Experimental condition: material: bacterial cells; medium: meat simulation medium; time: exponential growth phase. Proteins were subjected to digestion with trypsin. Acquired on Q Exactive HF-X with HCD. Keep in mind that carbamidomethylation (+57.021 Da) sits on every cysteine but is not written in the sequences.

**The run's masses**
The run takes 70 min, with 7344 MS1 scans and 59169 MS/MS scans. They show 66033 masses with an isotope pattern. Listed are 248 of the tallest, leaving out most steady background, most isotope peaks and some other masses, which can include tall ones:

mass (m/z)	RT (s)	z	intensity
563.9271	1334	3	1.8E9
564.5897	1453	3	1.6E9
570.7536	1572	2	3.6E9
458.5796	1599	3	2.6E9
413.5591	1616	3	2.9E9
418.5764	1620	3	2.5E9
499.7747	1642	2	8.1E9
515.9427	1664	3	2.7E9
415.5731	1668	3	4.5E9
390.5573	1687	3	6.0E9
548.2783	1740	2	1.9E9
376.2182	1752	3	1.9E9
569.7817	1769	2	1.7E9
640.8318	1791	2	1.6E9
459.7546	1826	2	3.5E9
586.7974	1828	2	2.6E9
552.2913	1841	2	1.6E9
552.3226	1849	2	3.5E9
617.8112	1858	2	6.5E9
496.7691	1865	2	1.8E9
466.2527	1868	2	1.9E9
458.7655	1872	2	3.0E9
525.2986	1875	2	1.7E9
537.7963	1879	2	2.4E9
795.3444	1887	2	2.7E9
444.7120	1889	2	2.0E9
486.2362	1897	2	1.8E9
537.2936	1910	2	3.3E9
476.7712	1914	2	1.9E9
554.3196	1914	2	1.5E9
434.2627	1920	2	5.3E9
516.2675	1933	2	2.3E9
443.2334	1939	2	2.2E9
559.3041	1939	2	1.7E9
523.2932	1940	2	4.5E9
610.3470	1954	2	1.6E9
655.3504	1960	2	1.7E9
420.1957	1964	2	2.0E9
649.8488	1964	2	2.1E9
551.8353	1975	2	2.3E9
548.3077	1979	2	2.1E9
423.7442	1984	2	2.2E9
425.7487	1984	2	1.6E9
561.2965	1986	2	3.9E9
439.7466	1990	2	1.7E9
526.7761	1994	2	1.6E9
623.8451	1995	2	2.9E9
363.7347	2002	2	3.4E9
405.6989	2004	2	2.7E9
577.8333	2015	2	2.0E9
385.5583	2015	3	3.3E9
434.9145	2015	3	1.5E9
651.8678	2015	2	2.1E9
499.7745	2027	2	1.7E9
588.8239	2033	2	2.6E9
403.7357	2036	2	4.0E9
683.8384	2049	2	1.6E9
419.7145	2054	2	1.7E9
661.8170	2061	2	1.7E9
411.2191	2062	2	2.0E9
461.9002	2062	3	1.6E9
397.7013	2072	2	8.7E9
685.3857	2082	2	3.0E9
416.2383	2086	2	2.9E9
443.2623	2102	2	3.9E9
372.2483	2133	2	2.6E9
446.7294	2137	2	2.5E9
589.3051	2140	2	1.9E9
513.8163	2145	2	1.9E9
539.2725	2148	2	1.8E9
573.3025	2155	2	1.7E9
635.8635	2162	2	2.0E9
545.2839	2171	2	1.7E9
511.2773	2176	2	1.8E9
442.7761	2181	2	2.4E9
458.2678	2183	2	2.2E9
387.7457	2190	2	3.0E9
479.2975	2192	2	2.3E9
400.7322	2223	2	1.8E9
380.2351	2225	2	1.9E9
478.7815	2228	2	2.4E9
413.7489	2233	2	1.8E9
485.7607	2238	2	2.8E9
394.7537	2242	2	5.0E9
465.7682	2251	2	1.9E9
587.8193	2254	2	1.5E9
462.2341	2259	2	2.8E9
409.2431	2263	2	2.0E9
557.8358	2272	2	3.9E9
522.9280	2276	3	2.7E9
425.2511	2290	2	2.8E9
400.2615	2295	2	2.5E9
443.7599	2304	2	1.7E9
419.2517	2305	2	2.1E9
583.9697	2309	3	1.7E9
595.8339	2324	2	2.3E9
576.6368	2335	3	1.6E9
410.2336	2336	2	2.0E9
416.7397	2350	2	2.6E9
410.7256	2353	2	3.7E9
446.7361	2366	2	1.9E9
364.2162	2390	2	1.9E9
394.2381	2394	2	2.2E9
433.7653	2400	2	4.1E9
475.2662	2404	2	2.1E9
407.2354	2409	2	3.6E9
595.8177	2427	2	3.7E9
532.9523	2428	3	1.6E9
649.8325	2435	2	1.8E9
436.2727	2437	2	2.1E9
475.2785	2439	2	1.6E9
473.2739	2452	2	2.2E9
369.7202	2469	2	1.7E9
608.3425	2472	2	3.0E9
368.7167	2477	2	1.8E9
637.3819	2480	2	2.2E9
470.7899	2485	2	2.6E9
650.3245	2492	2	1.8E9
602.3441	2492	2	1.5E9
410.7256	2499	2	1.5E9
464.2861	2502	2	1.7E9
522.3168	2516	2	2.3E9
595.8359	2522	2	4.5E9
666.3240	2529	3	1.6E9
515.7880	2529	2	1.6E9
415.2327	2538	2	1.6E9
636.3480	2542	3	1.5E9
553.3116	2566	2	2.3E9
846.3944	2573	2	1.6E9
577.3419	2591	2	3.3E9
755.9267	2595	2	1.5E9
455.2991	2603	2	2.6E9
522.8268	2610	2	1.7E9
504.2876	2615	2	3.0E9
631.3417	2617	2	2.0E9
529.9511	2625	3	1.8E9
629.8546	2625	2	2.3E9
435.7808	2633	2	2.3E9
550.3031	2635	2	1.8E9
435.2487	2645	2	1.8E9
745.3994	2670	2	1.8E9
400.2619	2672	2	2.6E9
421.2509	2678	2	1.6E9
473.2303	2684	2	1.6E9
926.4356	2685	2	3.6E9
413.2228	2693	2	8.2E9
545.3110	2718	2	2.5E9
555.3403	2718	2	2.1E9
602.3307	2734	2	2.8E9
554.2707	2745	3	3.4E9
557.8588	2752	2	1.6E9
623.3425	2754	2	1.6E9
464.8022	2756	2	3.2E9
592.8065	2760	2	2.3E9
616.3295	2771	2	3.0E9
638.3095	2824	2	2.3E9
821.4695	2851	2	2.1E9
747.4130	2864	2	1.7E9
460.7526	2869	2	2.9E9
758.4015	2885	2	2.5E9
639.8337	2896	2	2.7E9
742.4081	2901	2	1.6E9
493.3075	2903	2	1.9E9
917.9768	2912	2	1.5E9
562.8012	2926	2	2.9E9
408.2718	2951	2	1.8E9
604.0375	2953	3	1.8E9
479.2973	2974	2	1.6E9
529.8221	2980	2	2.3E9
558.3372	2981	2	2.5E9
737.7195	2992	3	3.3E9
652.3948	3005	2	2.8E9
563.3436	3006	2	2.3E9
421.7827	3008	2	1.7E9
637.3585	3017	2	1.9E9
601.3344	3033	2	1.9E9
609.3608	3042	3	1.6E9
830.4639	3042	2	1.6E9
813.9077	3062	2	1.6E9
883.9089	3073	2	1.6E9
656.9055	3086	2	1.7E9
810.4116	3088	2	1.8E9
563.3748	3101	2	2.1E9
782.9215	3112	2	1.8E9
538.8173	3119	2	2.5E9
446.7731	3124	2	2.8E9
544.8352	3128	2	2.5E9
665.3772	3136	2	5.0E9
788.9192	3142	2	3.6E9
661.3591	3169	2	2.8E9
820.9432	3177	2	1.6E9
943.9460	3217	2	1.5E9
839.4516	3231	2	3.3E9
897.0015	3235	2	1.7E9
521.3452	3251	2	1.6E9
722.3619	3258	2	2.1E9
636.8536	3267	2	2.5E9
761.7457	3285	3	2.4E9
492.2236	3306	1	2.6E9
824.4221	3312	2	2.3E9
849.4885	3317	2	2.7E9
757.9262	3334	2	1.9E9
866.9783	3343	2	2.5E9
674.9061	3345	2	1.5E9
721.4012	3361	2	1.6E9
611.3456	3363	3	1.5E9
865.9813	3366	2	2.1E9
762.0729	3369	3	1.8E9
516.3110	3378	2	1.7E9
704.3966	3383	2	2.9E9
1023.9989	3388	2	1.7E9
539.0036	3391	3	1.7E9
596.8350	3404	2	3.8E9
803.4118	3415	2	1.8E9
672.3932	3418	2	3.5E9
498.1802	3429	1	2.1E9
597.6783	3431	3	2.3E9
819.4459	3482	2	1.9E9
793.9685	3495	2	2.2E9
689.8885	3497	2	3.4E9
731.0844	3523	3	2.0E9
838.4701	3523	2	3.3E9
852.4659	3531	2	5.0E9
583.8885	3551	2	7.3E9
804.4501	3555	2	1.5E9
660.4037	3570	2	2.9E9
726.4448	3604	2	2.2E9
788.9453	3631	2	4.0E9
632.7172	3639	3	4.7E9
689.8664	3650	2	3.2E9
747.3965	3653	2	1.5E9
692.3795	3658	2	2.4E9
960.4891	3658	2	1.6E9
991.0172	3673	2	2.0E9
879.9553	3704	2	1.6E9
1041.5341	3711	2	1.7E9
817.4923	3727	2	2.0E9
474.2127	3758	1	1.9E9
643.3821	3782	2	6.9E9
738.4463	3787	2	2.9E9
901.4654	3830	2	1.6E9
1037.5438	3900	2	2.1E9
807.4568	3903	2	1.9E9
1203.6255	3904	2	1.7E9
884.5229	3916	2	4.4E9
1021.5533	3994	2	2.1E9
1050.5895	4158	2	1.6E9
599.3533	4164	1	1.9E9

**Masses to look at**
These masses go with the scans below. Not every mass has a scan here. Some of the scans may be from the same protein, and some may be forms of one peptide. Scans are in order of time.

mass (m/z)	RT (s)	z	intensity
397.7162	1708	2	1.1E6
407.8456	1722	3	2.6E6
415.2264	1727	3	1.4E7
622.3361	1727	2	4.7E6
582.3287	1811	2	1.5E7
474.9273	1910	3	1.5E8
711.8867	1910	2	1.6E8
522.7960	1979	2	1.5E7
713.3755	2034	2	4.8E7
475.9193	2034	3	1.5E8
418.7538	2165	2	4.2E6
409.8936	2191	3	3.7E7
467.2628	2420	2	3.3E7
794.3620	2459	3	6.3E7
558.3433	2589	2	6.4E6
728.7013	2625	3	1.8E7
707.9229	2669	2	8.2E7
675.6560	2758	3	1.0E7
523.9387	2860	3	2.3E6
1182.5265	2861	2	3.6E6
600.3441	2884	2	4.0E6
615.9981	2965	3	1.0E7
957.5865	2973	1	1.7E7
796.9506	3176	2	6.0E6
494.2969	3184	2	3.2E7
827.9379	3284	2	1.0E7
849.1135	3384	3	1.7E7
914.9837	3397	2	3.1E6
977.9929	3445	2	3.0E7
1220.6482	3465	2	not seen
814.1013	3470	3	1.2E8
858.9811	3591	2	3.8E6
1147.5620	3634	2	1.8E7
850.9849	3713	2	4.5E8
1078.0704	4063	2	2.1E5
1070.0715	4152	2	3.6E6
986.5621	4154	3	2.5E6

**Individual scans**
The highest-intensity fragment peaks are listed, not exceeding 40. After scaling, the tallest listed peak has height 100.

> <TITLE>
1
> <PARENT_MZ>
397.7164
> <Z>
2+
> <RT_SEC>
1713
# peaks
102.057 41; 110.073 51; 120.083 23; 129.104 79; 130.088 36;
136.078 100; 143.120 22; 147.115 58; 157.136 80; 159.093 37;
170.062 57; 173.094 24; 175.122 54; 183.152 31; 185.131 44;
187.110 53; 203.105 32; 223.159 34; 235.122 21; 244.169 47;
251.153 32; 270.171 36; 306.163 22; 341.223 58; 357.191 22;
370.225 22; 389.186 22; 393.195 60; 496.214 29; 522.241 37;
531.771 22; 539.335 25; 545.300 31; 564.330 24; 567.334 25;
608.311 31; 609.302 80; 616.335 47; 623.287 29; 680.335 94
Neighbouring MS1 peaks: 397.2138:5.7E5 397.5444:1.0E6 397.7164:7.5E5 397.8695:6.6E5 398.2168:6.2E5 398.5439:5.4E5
Candidate peptides:
1. IAIM(+15.99)SDK via the M+1 peak 99%
Explained peaks: y1-H2O 129.104; y1-NH3 130.088; y1 147.115; a2 157.136; b2 185.131; y4 496.214; y5-CH4SO 545.300; y5 609.302; y6-CH4SO 616.335; y6 680.335

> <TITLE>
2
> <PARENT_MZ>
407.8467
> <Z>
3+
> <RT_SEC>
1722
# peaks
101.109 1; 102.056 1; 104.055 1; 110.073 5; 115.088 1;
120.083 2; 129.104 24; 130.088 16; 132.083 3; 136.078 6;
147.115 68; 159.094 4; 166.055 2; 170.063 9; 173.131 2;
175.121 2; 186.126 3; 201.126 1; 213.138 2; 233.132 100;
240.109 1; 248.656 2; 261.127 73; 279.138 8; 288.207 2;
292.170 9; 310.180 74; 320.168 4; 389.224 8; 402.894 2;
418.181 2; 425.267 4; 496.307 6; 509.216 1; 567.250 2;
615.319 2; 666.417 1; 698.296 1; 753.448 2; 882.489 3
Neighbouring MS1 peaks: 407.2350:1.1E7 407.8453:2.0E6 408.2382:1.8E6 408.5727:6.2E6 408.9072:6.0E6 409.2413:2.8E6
Candidate peptides:
1. WEAHMGKDTM(+15.99) 50%
2. WEAHM(+15.99)GKDTM 10%
Positional isomers that this scan does not fully resolve.
Explained peaks, assuming the first: immonium E 102.056; immonium M 104.055; immonium H 110.073; immonium W 159.094; y1 166.055; y7²⁺ 418.181; y9-H2O²⁺ 509.216; y5 567.250; y6 698.296

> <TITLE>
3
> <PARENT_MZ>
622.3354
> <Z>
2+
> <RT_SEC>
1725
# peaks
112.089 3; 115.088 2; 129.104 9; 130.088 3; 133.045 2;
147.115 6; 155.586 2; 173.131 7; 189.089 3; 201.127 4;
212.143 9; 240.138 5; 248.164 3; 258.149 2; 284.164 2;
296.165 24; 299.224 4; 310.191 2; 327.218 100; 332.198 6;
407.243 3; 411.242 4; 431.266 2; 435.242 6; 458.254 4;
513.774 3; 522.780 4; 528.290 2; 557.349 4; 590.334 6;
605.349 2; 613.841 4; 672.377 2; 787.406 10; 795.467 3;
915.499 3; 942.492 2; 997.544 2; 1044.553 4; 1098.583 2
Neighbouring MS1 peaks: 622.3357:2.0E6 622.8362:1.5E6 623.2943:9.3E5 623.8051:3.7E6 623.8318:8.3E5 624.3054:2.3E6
Candidate peptides:
1. STLM(+15.99)NHIVGQK 90%
Explained peaks: y1-H2O 129.104; y1-NH3 130.088; y1 147.115; b2 189.089; y2-NH3 258.149; b3-H2O 284.164; y3 332.198; y4 431.266; y9²⁺ 528.290; precursor-CH4SO²⁺ 590.334; y7 795.467; y8 942.492

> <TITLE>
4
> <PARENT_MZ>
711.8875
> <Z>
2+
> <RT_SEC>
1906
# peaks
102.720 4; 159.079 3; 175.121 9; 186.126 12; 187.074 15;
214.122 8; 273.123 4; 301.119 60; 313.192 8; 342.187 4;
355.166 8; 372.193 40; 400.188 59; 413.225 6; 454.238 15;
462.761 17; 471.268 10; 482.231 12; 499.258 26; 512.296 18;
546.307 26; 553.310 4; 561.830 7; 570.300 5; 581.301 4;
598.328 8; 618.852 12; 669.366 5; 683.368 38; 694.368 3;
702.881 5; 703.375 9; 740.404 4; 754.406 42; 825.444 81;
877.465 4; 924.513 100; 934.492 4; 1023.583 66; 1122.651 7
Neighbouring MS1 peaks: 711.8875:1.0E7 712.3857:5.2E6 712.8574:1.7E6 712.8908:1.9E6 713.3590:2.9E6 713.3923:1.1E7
Candidate peptides:
1. GENVVVAAHGNSLR 99%
Explained peaks: a2 159.079; y1 175.121; int(NV-CO) 186.126; b2 187.074; int(NV) 214.122; a3 273.123; b3 301.119; int(NVV) 313.192; a4 372.193; b4 400.188; y8²⁺ 413.225; y9²⁺ 462.761; b5-NH3 482.231; b5 499.258; y10²⁺ 512.296; y5 546.307; y11²⁺ 561.830; b6-NH3 581.301; b6 598.328; y12²⁺ 618.852; b7 669.366; y6 683.368; precursor-H2O²⁺ 702.881; precursor-NH3²⁺ 703.375; b8 740.404; y7 754.406; y8 825.444; b9 877.465; y9 924.513; b10 934.492; y10 1023.583; y11 1122.651

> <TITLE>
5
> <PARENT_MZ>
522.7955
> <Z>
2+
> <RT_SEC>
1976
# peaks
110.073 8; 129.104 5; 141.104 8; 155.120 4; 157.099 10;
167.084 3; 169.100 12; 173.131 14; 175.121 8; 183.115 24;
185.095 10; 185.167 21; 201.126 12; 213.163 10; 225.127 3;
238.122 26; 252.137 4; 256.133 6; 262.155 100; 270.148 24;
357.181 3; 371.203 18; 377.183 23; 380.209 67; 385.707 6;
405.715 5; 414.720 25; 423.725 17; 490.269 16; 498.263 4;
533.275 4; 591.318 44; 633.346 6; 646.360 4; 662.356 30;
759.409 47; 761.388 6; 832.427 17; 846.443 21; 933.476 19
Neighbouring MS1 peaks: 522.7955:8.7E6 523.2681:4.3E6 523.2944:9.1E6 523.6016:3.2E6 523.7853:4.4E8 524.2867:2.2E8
Candidate peptides:
1. VLADLSNQGK 90%
Explained peaks: y1-H2O 129.104; a2 185.167; b2 213.163; y5 533.275; y6 646.360; y7 761.388; y8 832.427

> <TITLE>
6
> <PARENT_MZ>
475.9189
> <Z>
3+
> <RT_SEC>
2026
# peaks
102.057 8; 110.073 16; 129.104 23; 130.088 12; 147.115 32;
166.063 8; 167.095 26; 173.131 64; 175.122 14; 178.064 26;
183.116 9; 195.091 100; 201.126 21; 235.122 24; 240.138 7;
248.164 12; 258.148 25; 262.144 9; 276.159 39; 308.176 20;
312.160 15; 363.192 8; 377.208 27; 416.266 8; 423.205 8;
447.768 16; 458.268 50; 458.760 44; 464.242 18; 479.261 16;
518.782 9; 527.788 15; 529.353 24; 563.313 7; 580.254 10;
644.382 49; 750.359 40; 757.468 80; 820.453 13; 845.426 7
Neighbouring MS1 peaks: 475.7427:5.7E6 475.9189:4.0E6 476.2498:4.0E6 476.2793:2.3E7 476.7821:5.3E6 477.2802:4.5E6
Candidate peptides:
1. EEIPHSVAVTTDK 99%
Explained peaks: a1 102.057; immonium H 110.073; y1-H2O 129.104; y1-NH3 130.088; y1 147.115; y2 262.144; y3 363.192; y4 464.242; y9²⁺ 479.261; y10-H2O²⁺ 518.782; y10²⁺ 527.788; y5 563.313; y8 820.453; b8-H2O 845.426

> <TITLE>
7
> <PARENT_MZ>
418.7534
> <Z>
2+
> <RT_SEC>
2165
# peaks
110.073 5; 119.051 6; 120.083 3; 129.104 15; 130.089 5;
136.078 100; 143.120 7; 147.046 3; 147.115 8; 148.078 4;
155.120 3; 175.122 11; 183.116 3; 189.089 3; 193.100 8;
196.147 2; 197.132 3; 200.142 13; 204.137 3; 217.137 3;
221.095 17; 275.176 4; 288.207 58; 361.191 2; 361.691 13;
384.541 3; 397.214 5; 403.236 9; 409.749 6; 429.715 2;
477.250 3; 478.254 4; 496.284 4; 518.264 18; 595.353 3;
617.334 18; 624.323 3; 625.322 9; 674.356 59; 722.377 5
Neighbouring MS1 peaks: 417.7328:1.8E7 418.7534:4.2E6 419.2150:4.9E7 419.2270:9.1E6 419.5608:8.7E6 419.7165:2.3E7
Candidate peptides:
1. QLVVSYK 95%
Explained peaks: y1-NH3 130.089; immonium Y 136.078; y1 147.115; y3 397.214; precursor-H2O²⁺ 409.749; y4 496.284; y5 595.353

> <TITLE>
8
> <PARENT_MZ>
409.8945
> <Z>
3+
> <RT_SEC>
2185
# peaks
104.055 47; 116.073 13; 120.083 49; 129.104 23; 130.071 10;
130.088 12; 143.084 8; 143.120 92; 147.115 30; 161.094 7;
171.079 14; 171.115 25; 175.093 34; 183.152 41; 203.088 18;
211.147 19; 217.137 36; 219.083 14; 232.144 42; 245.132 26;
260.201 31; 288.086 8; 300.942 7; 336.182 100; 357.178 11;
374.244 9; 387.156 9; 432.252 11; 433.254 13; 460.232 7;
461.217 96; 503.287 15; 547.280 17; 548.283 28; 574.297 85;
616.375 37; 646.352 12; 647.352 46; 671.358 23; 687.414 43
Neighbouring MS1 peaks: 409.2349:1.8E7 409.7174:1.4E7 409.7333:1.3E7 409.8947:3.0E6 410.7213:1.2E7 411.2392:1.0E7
Candidate peptides:
1. STLMNHIVGQK 60%
Explained peaks: immonium M 104.055; y1-NH3 130.088; y1 147.115; a2 161.094; b2-H2O 171.079

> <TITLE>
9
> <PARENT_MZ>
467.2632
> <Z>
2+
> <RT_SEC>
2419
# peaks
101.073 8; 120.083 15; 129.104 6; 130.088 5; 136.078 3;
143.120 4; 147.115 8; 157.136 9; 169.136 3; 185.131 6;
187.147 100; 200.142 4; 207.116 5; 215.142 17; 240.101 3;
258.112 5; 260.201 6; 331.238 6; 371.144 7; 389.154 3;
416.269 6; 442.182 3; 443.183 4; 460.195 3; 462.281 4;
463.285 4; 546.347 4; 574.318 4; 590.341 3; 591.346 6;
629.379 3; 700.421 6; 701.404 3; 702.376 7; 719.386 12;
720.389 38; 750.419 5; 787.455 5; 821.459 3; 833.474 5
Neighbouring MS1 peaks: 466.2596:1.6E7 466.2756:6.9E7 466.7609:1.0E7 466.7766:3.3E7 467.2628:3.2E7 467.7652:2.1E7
Candidate peptides:
1. TLEQMALK 99%
Explained peaks: immonium Q 101.073; y1-H2O 129.104; y1-NH3 130.088; y1 147.115; int(AL-CO) 157.136; int(AL) 185.131; a2 187.147; b2 215.142; int(EQ-H2O) 240.101; int(EQ) 258.112; y2 260.201; y3 331.238; int(EQM-H2O) 371.144; int(EQM) 389.154; int(EQMA) 460.195; y4 462.281; y5 590.341; y6 719.386

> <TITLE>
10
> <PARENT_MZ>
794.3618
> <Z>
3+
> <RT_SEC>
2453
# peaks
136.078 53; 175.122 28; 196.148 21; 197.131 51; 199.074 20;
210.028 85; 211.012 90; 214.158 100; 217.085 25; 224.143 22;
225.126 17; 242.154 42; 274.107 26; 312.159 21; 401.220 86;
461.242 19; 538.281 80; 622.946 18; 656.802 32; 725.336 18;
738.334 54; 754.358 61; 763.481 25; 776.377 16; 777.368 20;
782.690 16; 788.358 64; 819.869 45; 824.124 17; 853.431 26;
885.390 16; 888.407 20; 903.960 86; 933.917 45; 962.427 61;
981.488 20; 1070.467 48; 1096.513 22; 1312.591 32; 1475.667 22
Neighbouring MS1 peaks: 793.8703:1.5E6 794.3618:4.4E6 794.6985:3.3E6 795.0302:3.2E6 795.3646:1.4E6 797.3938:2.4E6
Candidate peptides:
1. QLSEGPMYYSEDQVTDHPER 99%
Explained peaks: immonium Y 136.078; y1 175.122; int(SE-H2O) 199.074; a2 214.158; int(SE) 217.085; b2-H2O 224.143; b2-NH3 225.126; b2 242.154; int(SEG) 274.107; b3-NH3 312.159; y3 401.220; y4 538.281; y11²⁺ 656.802; b7-H2O 725.336; y12²⁺ 738.334; y6 754.358; precursor-H2O³⁺ 788.358; y13²⁺ 819.869; y7 853.431; y14²⁺ 885.390; b8-H2O 888.407; y15²⁺ 933.917; y16²⁺ 962.427; y8 981.488; y18²⁺ 1070.467; y9 1096.513; y11 1312.591; y12 1475.667

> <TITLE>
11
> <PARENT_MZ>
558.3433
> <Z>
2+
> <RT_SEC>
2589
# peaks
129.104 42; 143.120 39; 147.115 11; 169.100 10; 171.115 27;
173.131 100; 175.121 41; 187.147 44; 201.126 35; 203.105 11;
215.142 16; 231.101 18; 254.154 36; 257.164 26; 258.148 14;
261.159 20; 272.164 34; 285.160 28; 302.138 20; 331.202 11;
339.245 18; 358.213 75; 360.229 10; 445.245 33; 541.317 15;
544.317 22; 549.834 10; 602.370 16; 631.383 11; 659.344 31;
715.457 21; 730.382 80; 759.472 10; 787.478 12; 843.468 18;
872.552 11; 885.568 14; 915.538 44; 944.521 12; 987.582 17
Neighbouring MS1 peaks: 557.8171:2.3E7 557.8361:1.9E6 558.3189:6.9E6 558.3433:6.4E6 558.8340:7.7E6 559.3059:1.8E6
Candidate peptides:
1. KDIEILLGSK 90%
Explained peaks: y1 147.115; precursor-NH3²⁺ 549.834; y7 759.472; y8 872.552; y9 987.582

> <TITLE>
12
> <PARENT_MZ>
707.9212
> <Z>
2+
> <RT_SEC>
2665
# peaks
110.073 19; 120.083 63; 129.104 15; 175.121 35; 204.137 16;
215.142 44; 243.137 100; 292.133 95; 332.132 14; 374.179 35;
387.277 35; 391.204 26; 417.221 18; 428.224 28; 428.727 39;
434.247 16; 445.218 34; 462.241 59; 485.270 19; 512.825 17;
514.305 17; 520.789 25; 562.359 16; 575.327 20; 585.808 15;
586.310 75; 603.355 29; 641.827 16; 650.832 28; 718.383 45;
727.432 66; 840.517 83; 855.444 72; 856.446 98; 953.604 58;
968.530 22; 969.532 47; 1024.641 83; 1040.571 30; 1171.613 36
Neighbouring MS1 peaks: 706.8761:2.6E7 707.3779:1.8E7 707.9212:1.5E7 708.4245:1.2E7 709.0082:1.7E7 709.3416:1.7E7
Candidate peptides:
1. SGFVAIIGRPNVGK 99%
Explained peaks: immonium F 120.083; y1-H2O 129.104; y2 204.137; b3 292.133; b4 391.204; a5 434.247; b5 462.241; y10²⁺ 512.825; y5 514.305; y11²⁺ 562.359; b6 575.327; y7 727.432; y8 840.517; y9 953.604; y10 1024.641
Probable co-eluting peptide: IEMALHDTDVLR [z=2] - y1 175.121; b2 243.137; b3 374.179; y3 387.277; b4 445.218; y5 603.355; y6 718.383; y7 855.444; y8 968.530

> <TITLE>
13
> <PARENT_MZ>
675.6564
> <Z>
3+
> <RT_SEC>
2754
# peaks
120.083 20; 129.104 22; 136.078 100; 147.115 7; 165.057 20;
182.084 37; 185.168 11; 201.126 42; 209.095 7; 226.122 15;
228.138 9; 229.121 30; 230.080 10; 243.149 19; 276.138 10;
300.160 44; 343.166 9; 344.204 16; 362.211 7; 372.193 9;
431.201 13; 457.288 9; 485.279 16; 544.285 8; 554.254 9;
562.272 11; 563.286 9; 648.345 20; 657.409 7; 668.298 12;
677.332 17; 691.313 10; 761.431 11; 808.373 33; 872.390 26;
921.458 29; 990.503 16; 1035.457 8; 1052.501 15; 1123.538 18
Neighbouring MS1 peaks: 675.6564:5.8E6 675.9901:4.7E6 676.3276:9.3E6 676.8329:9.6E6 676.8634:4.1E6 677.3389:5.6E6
Candidate peptides:
1. NKELYLNDYGFNKDEY 99%
Explained peaks: immonium F 120.083; immonium Y 136.078; y1 182.084; b2-NH3 226.122; int(LN) 228.138; int(ND) 230.080; b2 243.149; int(LND) 343.166; b3 372.193; b4 485.279; y4 554.254; b5 648.345; y5 668.298; b6 761.431; y7 872.390; b8 990.503; y8 1035.457

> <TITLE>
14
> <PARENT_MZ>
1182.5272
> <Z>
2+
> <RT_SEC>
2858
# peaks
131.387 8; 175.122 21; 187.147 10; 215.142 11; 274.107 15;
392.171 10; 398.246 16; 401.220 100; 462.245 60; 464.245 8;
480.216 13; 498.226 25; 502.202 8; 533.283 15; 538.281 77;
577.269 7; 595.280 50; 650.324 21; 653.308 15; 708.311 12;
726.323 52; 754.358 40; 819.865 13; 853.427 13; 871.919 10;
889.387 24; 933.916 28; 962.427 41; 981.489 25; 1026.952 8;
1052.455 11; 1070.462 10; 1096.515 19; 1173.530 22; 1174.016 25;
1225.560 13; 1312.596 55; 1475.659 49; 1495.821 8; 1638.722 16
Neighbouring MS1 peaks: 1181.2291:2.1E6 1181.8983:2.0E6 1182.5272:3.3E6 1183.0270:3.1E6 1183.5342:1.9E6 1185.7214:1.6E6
Against scan 10, the neutral mass is about 17.02 Da lighter. The peaks in common include scan 10's y8, y9, y11, y12, y13²⁺, y15²⁺, y16²⁺ and y18²⁺.
Candidate peptides:
1. (-17.03)-QLSEGPMYYSEDQVTDHPER 99%
Explained peaks: y1 175.122; int(SEG) 274.107; int(PMY) 392.171; y3 401.220; b5-H2O 480.216; b5 498.226; y4 538.281; b6-H2O 577.269; b6 595.280; y5 653.308; b7-H2O 708.311; b7 726.323; y6 754.358; y13²⁺ 819.865; y7 853.427; b8 889.387; y15²⁺ 933.916; y16²⁺ 962.427; y8 981.489; y17²⁺ 1026.952; b9 1052.455; y18²⁺ 1070.462; y9 1096.515; precursor-NH3²⁺ 1174.016; y10 1225.560; y11 1312.596; y12 1475.659; y13 1638.722

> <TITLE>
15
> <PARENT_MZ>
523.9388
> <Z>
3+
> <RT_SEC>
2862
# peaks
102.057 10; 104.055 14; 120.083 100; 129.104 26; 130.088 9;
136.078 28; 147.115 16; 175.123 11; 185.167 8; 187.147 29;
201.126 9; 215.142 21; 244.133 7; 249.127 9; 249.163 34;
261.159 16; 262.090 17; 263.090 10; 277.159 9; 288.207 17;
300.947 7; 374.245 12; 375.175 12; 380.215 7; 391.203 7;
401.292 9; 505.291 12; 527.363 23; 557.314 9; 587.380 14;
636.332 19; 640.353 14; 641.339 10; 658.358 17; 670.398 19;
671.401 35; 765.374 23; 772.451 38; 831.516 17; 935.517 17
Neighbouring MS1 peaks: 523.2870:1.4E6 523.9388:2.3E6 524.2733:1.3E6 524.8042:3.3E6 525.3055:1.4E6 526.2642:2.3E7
Candidate peptides:
1. KNVTNTFEMMLNK 99%
Explained peaks: immonium E 102.057; immonium M 104.055; immonium F 120.083; y1-H2O 129.104; y1-NH3 130.088; y1 147.115; y2-NH3 244.133; y2 261.159; y3 374.245; y4 505.291; b5 557.314; y5 636.332; b6-H2O 640.353; b6-NH3 641.339; b6 658.358; y6 765.374

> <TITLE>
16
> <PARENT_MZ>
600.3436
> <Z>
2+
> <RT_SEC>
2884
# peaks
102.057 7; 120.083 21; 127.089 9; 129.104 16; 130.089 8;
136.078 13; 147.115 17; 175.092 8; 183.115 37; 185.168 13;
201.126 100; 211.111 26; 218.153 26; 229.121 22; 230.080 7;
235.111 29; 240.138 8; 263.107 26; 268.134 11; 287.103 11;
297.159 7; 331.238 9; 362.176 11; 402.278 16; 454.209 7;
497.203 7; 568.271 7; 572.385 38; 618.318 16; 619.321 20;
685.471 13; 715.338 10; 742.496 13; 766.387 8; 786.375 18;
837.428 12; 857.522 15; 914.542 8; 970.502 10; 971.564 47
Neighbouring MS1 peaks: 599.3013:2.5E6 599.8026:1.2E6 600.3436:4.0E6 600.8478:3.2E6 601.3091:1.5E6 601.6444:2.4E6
Candidate peptides:
1. EVGGN(+0.98)GLGLAIAK 99%
Explained peaks: a1 102.057; y1-H2O 129.104; y1-NH3 130.089; y1 147.115; a2 201.126; b2-H2O 211.111; y2 218.153; b2 229.121; int(GGN(+0.98)) 230.080; b3-H2O 268.134; int(GGN(+0.98)G) 287.103; y3 331.238; y4 402.278; b6-H2O 497.203; y6 572.385; y7 685.471; y8 742.496; y9 857.522; y10 914.542; y11 971.564

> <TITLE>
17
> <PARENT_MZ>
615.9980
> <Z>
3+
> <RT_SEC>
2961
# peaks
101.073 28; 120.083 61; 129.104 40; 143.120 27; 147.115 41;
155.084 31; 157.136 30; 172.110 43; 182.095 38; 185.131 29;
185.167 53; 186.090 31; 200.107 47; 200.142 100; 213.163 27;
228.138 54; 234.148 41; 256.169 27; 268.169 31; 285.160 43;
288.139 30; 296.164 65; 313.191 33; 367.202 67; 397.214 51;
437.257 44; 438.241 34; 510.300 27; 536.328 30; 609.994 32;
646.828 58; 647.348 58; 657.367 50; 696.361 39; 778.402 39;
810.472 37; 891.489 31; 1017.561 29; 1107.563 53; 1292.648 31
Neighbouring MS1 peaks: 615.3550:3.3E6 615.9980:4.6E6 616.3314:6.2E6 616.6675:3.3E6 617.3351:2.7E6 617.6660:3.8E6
Candidate peptides:
1. QAIAAVGQSELMHIYSK 99%
Explained peaks: a1 101.073; y1-H2O 129.104; y1 147.115; int(AI-CO) 157.136; a2 172.110; b2-H2O 182.095; int(AI) 185.131; int(GQ) 186.090; b2 200.107; int(AVG) 228.138; y2 234.148; int(AIA) 256.169; int(VGQ) 285.160; b3-NH3 296.164; b3 313.191; b4-NH3 367.202; y3 397.214; b5-H2O 437.257; b5-NH3 438.241; y4 510.300; b6-H2O 536.328; precursor-H2O³⁺ 609.994; y11²⁺ 646.828; y12²⁺ 696.361; y6 778.402; y7 891.489; y9 1107.563; y11 1292.648

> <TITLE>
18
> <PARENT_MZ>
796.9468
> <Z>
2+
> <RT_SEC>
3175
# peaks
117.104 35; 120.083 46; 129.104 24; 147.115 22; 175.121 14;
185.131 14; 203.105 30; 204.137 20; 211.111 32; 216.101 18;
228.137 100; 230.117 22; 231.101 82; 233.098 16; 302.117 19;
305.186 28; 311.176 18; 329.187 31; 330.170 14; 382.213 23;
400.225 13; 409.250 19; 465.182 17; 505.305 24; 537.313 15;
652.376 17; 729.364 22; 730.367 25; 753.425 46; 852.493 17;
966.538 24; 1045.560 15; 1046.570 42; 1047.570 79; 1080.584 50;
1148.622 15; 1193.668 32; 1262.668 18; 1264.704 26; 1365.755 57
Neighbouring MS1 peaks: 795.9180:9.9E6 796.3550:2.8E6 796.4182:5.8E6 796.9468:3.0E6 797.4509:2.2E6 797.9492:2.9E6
Candidate peptides:
1. VQTALNNVTFSLTGK 99%
Explained peaks: immonium F 120.083; y1-H2O 129.104; y1 147.115; int(AL) 185.131; y2 204.137; b2-NH3 211.111; b2 228.137; int(QT) 230.117; y3 305.186; b3-H2O 311.176; b3 329.187; b4-H2O 382.213; b4 400.225; y5 505.305; y6 652.376; y7 753.425; y8 852.493; y9 966.538; y10 1080.584; y11 1193.668; y12 1264.704; y13 1365.755

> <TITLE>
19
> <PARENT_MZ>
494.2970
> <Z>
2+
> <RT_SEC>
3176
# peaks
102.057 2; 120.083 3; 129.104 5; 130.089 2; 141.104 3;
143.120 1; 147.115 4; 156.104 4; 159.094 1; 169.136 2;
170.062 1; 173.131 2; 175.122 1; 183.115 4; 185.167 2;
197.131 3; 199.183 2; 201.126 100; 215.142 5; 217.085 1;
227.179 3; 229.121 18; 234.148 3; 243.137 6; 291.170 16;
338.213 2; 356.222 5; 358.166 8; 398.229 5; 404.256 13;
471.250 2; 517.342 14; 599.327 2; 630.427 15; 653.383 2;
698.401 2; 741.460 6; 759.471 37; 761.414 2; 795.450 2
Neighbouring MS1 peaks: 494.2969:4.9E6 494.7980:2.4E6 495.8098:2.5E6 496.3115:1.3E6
Candidate peptides:
1. DIEILLGSK 99%
Explained peaks: immonium E 102.057; y1-H2O 129.104; y1-NH3 130.089; y1 147.115; int(IL-CO) 199.183; a2 201.126; int(IE-CO) 215.142; int(IL) 227.179; b2 229.121; y2 234.148; int(IE) 243.137; y3 291.170; int(IEI-H2O) 338.213; int(IEI) 356.222; b3 358.166; y4 404.256; b4 471.250; y5 517.342; y6 630.427; y7-H2O 741.460; y7 759.471

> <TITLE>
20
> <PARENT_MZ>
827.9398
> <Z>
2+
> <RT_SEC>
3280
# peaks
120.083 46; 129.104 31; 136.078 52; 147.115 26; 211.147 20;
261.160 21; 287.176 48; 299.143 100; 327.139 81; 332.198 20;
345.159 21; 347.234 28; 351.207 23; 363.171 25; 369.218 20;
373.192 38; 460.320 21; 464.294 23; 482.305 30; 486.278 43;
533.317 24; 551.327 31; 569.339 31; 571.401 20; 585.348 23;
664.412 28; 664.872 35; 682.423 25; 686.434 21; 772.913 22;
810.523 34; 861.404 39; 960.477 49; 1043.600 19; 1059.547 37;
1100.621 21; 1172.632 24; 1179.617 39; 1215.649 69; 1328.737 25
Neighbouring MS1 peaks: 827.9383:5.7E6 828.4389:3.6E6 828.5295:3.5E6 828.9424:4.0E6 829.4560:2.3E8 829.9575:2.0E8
Candidate peptides:
1. FTNISNQLSNEFLK 60%
Explained peaks: immonium F 120.083; y1 147.115; b3-H2O 345.159; b3 363.171; y10 1179.617

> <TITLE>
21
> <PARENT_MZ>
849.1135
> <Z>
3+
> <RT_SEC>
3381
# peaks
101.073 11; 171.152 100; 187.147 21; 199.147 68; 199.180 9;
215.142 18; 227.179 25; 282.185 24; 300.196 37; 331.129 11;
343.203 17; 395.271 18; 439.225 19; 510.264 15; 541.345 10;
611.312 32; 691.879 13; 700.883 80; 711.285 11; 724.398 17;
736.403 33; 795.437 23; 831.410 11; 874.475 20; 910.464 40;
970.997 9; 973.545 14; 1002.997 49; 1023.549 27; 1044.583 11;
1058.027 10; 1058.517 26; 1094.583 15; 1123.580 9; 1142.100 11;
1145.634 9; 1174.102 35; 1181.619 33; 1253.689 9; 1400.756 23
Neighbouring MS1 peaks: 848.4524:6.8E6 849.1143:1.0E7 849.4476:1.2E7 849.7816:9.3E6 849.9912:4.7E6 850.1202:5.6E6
Candidate peptides:
1. VVTLQPEHEM(+15.99)ALSALDAITAYEK 99%
Explained peaks: immonium Q 101.073; a2 171.152; int(TL-CO) 187.147; b2 199.147; int(TL) 215.142; b3-H2O 282.185; b3 300.196; int(TLQ) 343.203; b4-H2O 395.271; y3 439.225; y4 510.264; b5 541.345; y5 611.312; int(PEHEM(+15.99)A) 711.285; y6 724.398; y7 795.437; y8 910.464; y18-CH4SO²⁺ 970.997; y18²⁺ 1002.997; y9 1023.549; y19-H2O²⁺ 1058.027; y19-NH3²⁺ 1058.517; y10 1094.583; y20²⁺ 1123.580; y21-CH4SO²⁺ 1142.100; y21²⁺ 1174.102; y11 1181.619
Probable co-eluting peptide: LLAPGTTAVTELVEQR [z=2] - b2 227.179; y7 874.475; y8 973.545; y9 1044.583; y10 1145.634; y13 1400.756

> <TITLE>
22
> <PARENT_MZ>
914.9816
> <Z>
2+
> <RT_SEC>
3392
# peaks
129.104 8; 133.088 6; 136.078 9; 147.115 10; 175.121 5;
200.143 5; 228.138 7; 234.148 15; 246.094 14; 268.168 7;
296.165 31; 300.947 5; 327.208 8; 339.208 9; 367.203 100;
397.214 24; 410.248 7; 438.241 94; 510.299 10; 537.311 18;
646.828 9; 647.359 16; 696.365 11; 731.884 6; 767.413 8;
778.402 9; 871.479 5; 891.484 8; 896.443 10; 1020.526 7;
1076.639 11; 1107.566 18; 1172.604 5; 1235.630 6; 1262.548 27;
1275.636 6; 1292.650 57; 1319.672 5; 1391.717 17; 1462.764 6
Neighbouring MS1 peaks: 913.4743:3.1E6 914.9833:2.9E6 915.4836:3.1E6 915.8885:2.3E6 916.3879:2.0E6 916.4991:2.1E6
Relative to scan 17, the neutral mass is about 17.02 Da lighter. Shared peaks include that scan's y3, y4, y6, y7, y9, y11, y11²⁺ and y12²⁺. Shifted by that mass: scan 17's b3 to 296.165.
Candidate peptides:
1. (-17.03)-QAIAAVGQSELMHIYSK 99%
Explained peaks: y1-H2O 129.104; immonium Y 136.078; y1 147.115; int(AVG) 228.138; y2 234.148; a3 268.168; b3 296.165; int(AIAA) 327.208; a4 339.208; b4 367.203; y3 397.214; a5 410.248; b5 438.241; y4 510.299; b6 537.311; y11²⁺ 646.828; y5 647.359; y12²⁺ 696.365; y13²⁺ 731.884; y6 778.402; y7 891.484; y8 1020.526; y9 1107.566; y10 1235.630; y11 1292.650; b13 1319.672; y12 1391.717; y13 1462.764

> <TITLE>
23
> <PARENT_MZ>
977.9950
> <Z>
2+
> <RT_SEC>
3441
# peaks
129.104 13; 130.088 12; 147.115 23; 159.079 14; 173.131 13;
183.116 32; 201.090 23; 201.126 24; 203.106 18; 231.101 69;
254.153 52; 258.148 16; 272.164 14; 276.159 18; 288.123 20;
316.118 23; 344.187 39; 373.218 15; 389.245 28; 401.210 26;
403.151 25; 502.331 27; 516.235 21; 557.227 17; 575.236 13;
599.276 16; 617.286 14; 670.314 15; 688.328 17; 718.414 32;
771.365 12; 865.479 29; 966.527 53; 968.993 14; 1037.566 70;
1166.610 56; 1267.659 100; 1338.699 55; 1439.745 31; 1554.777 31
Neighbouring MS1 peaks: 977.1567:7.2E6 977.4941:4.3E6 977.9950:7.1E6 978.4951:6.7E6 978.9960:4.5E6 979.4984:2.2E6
Candidate peptides:
1. LSAEDTATEATFSELLEK 99%
Explained peaks: y1-H2O 129.104; y1-NH3 130.088; y1 147.115; int(SA) 159.079; a2 173.131; b2-H2O 183.116; int(AE) 201.090; b2 201.126; int(TE-CO) 203.106; int(TE) 231.101; b3-H2O 254.153; y2-H2O 258.148; b3 272.164; y2 276.159; int(SAE) 288.123; int(AED) 316.118; y3 389.245; b4 401.210; int(SAED) 403.151; y4 502.331; b5 516.235; b6-H2O 599.276; b6 617.286; b7-H2O 670.314; b7 688.328; y6 718.414; b8-H2O 771.365; y7 865.479; y8 966.527; precursor-H2O²⁺ 968.993; y9 1037.566; y10 1166.610; y11 1267.659; y12 1338.699; y13 1439.745; y14 1554.777

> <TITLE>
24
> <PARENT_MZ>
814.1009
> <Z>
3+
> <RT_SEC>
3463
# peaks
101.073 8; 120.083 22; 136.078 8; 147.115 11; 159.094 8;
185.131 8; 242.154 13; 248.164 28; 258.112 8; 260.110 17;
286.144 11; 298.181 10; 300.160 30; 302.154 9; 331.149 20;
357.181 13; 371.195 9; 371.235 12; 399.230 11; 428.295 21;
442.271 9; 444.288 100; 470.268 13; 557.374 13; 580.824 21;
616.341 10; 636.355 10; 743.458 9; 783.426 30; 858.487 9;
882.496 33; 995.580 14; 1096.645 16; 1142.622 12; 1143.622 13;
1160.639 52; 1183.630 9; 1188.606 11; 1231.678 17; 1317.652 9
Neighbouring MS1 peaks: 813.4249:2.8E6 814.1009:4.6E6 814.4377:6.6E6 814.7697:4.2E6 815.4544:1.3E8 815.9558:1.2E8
Candidate peptides:
1. AVHTLNFVLQESDQDWLPVTK 99%
Explained peaks: immonium Q 101.073; immonium F 120.083; y1 147.115; immonium W 159.094; int(LQ) 242.154; y2 248.164; int(QE) 258.112; int(PVT) 298.181; int(LQE) 371.195; y4 444.288; int(VLQE) 470.268; y5 557.374; b6 636.355; y6 743.458; b7 783.426; y7 858.487; b8 882.496; b9 995.580; y10 1188.606; y11 1317.652

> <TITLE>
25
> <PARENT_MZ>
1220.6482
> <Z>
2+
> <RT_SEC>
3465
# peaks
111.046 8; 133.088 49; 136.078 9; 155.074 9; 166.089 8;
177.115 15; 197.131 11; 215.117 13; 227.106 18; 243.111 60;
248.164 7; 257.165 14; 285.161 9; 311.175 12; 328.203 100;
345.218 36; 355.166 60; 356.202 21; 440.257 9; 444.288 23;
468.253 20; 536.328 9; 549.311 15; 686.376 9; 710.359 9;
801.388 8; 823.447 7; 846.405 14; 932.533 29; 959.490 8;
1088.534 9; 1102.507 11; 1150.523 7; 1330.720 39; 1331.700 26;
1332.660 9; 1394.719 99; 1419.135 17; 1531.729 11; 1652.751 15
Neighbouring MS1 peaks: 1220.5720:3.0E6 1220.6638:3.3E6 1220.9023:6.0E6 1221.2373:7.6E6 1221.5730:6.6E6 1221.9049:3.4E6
Candidate peptides:
1. AVHTLNFVLQESDQDWLPVTK 60%
Explained peaks: y2 248.164; y4 444.288; b19-NH3²⁺ 1088.534

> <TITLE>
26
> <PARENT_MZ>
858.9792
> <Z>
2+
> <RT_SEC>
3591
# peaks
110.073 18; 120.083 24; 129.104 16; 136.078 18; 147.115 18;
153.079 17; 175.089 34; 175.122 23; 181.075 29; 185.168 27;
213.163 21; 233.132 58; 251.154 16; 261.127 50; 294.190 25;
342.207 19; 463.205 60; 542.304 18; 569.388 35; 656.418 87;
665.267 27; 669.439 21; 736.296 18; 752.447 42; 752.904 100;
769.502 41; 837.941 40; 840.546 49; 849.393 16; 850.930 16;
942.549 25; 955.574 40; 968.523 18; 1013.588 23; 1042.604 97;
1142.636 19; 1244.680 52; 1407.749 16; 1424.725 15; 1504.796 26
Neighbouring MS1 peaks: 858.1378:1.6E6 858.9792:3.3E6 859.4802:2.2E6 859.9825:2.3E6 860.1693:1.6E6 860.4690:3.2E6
Candidate peptides:
1. VLPYW(+15.99)SDAISPALLR 90%
Explained peaks: immonium Y 136.078; y1 175.122; a2 185.168; b2 213.163; int(PY-CO) 233.132; int(PY) 261.127; int(PYW(+15.99)) 463.205; y5 569.388; y6 656.418; int(PYW(+15.99)SD) 665.267; y13²⁺ 752.904; y7 769.502; y8 840.546; y9 955.574; y10 1042.604; y11 1244.680; y12 1407.749; y13 1504.796

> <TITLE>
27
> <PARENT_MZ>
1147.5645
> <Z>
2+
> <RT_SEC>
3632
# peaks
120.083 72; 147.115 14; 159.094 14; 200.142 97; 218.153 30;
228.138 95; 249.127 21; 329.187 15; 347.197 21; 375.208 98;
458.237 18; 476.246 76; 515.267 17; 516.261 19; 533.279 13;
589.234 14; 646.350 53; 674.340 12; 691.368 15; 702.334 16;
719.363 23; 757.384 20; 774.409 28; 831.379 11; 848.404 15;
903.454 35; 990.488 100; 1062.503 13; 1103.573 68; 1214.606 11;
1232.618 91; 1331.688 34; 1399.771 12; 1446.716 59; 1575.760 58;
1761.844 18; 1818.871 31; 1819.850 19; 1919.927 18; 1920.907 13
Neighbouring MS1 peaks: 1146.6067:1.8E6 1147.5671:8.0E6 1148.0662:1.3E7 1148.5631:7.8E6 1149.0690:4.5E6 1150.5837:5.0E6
Candidate peptides:
1. NLFTGWEDVELSEQGIEEAK 99%
Explained peaks: immonium F 120.083; y1 147.115; immonium W 159.094; a2 200.142; y2 218.153; b2 228.138; int(FT) 249.127; y3-H2O 329.187; y3 347.197; b3 375.208; y4 476.246; b5-H2O 515.267; b5 533.279; y6 646.350; a6 691.368; b6-NH3 702.334; b6 719.363; y7-NH3 757.384; y7 774.409; b7-NH3 831.379; b7 848.404; y8 903.454; y9 990.488; b9 1062.503; y10 1103.573; y11-H2O 1214.606; y11 1232.618; y12 1331.688; y13 1446.716; y14 1575.760; y15 1761.844; b16 1818.871; y17 1919.927

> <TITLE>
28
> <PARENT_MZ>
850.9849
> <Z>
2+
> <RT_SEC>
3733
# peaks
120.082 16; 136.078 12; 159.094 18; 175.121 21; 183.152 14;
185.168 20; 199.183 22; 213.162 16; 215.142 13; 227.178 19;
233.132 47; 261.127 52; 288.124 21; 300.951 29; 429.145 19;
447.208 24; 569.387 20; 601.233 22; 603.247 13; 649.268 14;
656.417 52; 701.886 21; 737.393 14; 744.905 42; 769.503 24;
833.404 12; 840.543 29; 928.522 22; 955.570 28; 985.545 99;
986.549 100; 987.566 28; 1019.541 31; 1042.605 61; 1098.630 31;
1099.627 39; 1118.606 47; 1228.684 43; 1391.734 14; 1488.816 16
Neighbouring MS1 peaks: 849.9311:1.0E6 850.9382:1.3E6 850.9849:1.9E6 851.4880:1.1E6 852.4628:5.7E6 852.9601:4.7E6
Against scan 26, the neutral mass is about 15.99 Da lighter. Shared peaks include that scan's b2, y1, y5, y6, y7, y8, y9 and y10. Moved by the same mass, divided by the ion's charge: scan 26's y11 to 1228.684, y13 to 1488.816, y13²⁺ to 744.905.
Candidate peptides:
1. VLPYWSDAISPALLR 99%
Explained peaks: immonium Y 136.078; immonium W 159.094; y1 175.121; a2 185.168; b2 213.162; int(PYW) 447.208; y5 569.387; int(PYWSD) 649.268; y6 656.417; y13²⁺ 744.905; y7 769.503; y8 840.543; y9 955.570; y10 1042.605; y11 1228.684; y13 1488.816

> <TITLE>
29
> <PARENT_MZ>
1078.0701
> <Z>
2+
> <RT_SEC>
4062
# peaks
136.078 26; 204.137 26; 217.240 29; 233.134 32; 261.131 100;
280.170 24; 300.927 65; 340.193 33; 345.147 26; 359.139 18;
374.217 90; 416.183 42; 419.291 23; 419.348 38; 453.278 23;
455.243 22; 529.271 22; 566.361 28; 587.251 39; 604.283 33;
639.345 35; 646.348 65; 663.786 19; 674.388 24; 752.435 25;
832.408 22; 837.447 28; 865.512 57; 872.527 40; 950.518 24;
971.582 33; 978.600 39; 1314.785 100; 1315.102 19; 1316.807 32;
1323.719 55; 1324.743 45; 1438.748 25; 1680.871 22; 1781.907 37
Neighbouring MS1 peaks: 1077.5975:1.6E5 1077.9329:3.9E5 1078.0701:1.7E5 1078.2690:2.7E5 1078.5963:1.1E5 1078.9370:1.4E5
Candidate peptides:
1. M(+15.99)LITNGADPYILYDLLEGK 90%
Explained peaks: immonium Y 136.078; y2 204.137; a2 233.134; b2 261.131; b3 374.217; y6 674.388; y15-NH3²⁺ 832.408; y7 837.447; y8 950.518; y11 1323.719; y12 1438.748; y15 1680.871; y16 1781.907

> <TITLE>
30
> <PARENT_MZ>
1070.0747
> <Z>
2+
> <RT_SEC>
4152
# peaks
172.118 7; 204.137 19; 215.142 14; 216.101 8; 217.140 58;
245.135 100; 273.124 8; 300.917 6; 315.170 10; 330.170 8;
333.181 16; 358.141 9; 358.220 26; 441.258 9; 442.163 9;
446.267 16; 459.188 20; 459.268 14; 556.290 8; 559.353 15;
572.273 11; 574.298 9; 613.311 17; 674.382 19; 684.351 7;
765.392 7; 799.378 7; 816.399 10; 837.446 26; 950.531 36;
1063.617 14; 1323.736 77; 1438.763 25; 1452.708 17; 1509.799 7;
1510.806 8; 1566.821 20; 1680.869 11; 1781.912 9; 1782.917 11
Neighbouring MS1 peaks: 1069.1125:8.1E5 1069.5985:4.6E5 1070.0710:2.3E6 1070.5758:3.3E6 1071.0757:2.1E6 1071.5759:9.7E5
Relative to scan 29, the neutral mass is about 15.99 Da lighter. The peaks in common include scan 29's y2, y6, y7, y8, y11, y12, y15 and y16. Moved by the same mass: scan 29's b2 to 245.135, b3 to 358.220.
Candidate peptides:
1. MLITNGADPYILYDLLEGK 99%
Explained peaks: y2 204.137; int(IT) 215.142; int(TN) 216.101; a2 217.140; b2 245.135; int(TNG) 273.124; y3-H2O 315.170; y3 333.181; int(NGAD) 358.141; b3 358.220; b4-H2O 441.258; y4 446.267; b4 459.268; b5-NH3 556.290; y5 559.353; b6-NH3 613.311; y6 674.382; b7-NH3 684.351; int(PYILYD) 765.392; b8-NH3 799.378; b8 816.399; y7 837.446; y8 950.531; y9 1063.617; y11 1323.736; y12 1438.763; y13 1509.799; y13 M+1 1510.806; y14 1566.821; y15 1680.869; y16 1781.912; y16 M+1 1782.917

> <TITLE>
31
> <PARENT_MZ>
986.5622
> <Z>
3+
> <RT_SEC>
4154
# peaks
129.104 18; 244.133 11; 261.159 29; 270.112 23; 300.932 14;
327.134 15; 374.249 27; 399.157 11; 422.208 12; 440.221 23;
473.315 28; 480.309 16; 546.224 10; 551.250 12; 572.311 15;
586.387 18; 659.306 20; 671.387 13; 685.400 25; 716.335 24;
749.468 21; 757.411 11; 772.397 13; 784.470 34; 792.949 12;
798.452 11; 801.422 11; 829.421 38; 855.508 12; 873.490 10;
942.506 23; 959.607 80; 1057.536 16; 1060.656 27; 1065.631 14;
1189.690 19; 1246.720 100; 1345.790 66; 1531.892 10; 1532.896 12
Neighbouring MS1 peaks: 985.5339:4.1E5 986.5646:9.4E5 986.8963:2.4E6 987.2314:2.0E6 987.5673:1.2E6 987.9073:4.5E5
Candidate peptides:
1. LGPGDEFIIDKLQSVVGETPIYLVINK 99%
Explained peaks: y1-H2O 129.104; y2-NH3 244.133; y2 261.159; int(PGD) 270.112; int(GPGD) 327.134; y3 374.249; int(PGDE) 399.157; b5-H2O 422.208; b5 440.221; y4 473.315; y8²⁺ 480.309; int(PGDEF) 546.224; b6-H2O 551.250; b7 716.335; y6 749.468; b14²⁺ 757.411; a8 801.422; b8 829.421; b9 942.506; y8 959.607; b10 1057.536; y9 1060.656; y10 1189.690; y11 1246.720; y12 1345.790; y14 1531.892; y14 M+1 1532.896

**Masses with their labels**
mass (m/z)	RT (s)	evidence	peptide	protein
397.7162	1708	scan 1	IAIM(+15.99)SDK via the M+1 peak	era
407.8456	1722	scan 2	WEAHMGKDTM(+15.99) (uncertain)	Uncharacterized protein (A0A1D2KK11), if the peptide is right
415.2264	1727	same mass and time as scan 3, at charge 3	STLM(+15.99)NHIVGQK	era
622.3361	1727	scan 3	STLM(+15.99)NHIVGQK	era
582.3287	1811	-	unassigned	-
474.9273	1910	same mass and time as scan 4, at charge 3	GENVVVAAHGNSLR	gpmA
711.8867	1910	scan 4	GENVVVAAHGNSLR	gpmA
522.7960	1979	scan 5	VLADLSNQGK	proB
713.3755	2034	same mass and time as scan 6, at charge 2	EEIPHSVAVTTDK	era
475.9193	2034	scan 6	EEIPHSVAVTTDK	era
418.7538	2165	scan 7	QLVVSYK	Signal transduction histidine-protein kinase ArlS (A0A1D2KQU3)
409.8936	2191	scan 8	STLMNHIVGQK (uncertain)	era, if the peptide is right
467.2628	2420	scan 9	TLEQMALK	Uncharacterized protein (A0A1D2KK11)
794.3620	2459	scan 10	QLSEGPMYYSEDQVTDHPER	era
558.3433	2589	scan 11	KDIEILLGSK	era
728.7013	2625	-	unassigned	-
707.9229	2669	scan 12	SGFVAIIGRPNVGK	era
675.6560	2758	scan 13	NKELYLNDYGFNKDEY	era
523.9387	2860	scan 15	KNVTNTFEMMLNK	proB
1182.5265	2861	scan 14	(-17.03)-QLSEGPMYYSEDQVTDHPER	era
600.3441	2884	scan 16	EVGGN(+0.98)GLGLAIAK	Signal transduction histidine-protein kinase ArlS (A0A1D2KQU3)
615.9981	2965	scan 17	QAIAAVGQSELMHIYSK	proB
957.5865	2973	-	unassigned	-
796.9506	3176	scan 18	VQTALNNVTFSLTGK	Signal transduction histidine-protein kinase ArlS (A0A1D2KQU3)
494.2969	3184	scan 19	DIEILLGSK	era
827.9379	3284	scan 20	FTNISNQLSNEFLK (uncertain)	MarR family transcriptional regulator (A0A1D2LJZ3), if the peptide is right
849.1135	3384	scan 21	VVTLQPEHEM(+15.99)ALSALDAITAYEK	Putative tetratricopeptide repeat family protein (YrrB) (A0A2X0QDH7)
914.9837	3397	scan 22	(-17.03)-QAIAAVGQSELMHIYSK	proB
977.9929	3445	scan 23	LSAEDTATEATFSELLEK	Uncharacterized protein (A0A1D2KK11)
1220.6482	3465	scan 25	AVHTLNFVLQESDQDWLPVTK (uncertain)	gpmA, if the peptide is right
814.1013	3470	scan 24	AVHTLNFVLQESDQDWLPVTK	gpmA
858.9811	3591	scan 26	VLPYW(+15.99)SDAISPALLR	gpmA
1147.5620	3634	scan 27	NLFTGWEDVELSEQGIEEAK	gpmA
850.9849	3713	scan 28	VLPYWSDAISPALLR	gpmA
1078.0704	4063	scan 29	M(+15.99)LITNGADPYILYDLLEGK	proB
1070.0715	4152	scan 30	MLITNGADPYILYDLLEGK	proB
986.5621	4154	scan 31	LGPGDEFIIDKLQSVVGETPIYLVINK	era

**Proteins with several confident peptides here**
- Scans 1, 3, 6, 10, 11, 12, 13, 14, 19 and 31: 9 peptides of GTPase Era (era, A0A2X0PX26). These scans cover residues 8-39, 101-127, 173-192, 209-221, 265-274 and 289-304 of its 304 residues. Scan 8 may belong here too.
- Scans 4, 24, 26, 27 and 28: 4 peptides of 2,3-bisphosphoglycerate-dependent phosphoglycerate mutase (gpmA, A0A1D2LKI9). These scans cover residues 17-36, 60-80 and 158-186 of its 228 residues. Scan 25 may belong here too.
- Scans 5, 15, 17, 22, 29 and 30: 4 peptides of Glutamate 5-kinase (proB, A0A1D2KX62). These scans cover residues 38-47, 77-93, 119-131 and 239-257 of its 266 residues.
- Scans 7, 16 and 18: 3 peptides of Signal transduction histidine-protein kinase ArlS (BTBSAS_20221, A0A1D2KQU3). These scans cover residues 53-67 and 432-451 of its 491 residues.
- Scans 9 and 23: 2 peptides of Uncharacterized protein (BTBSAS_50128, A0A1D2KK11). These scans cover residues 18-25 and 74-91 of its 105 residues. Scan 2 may belong here too.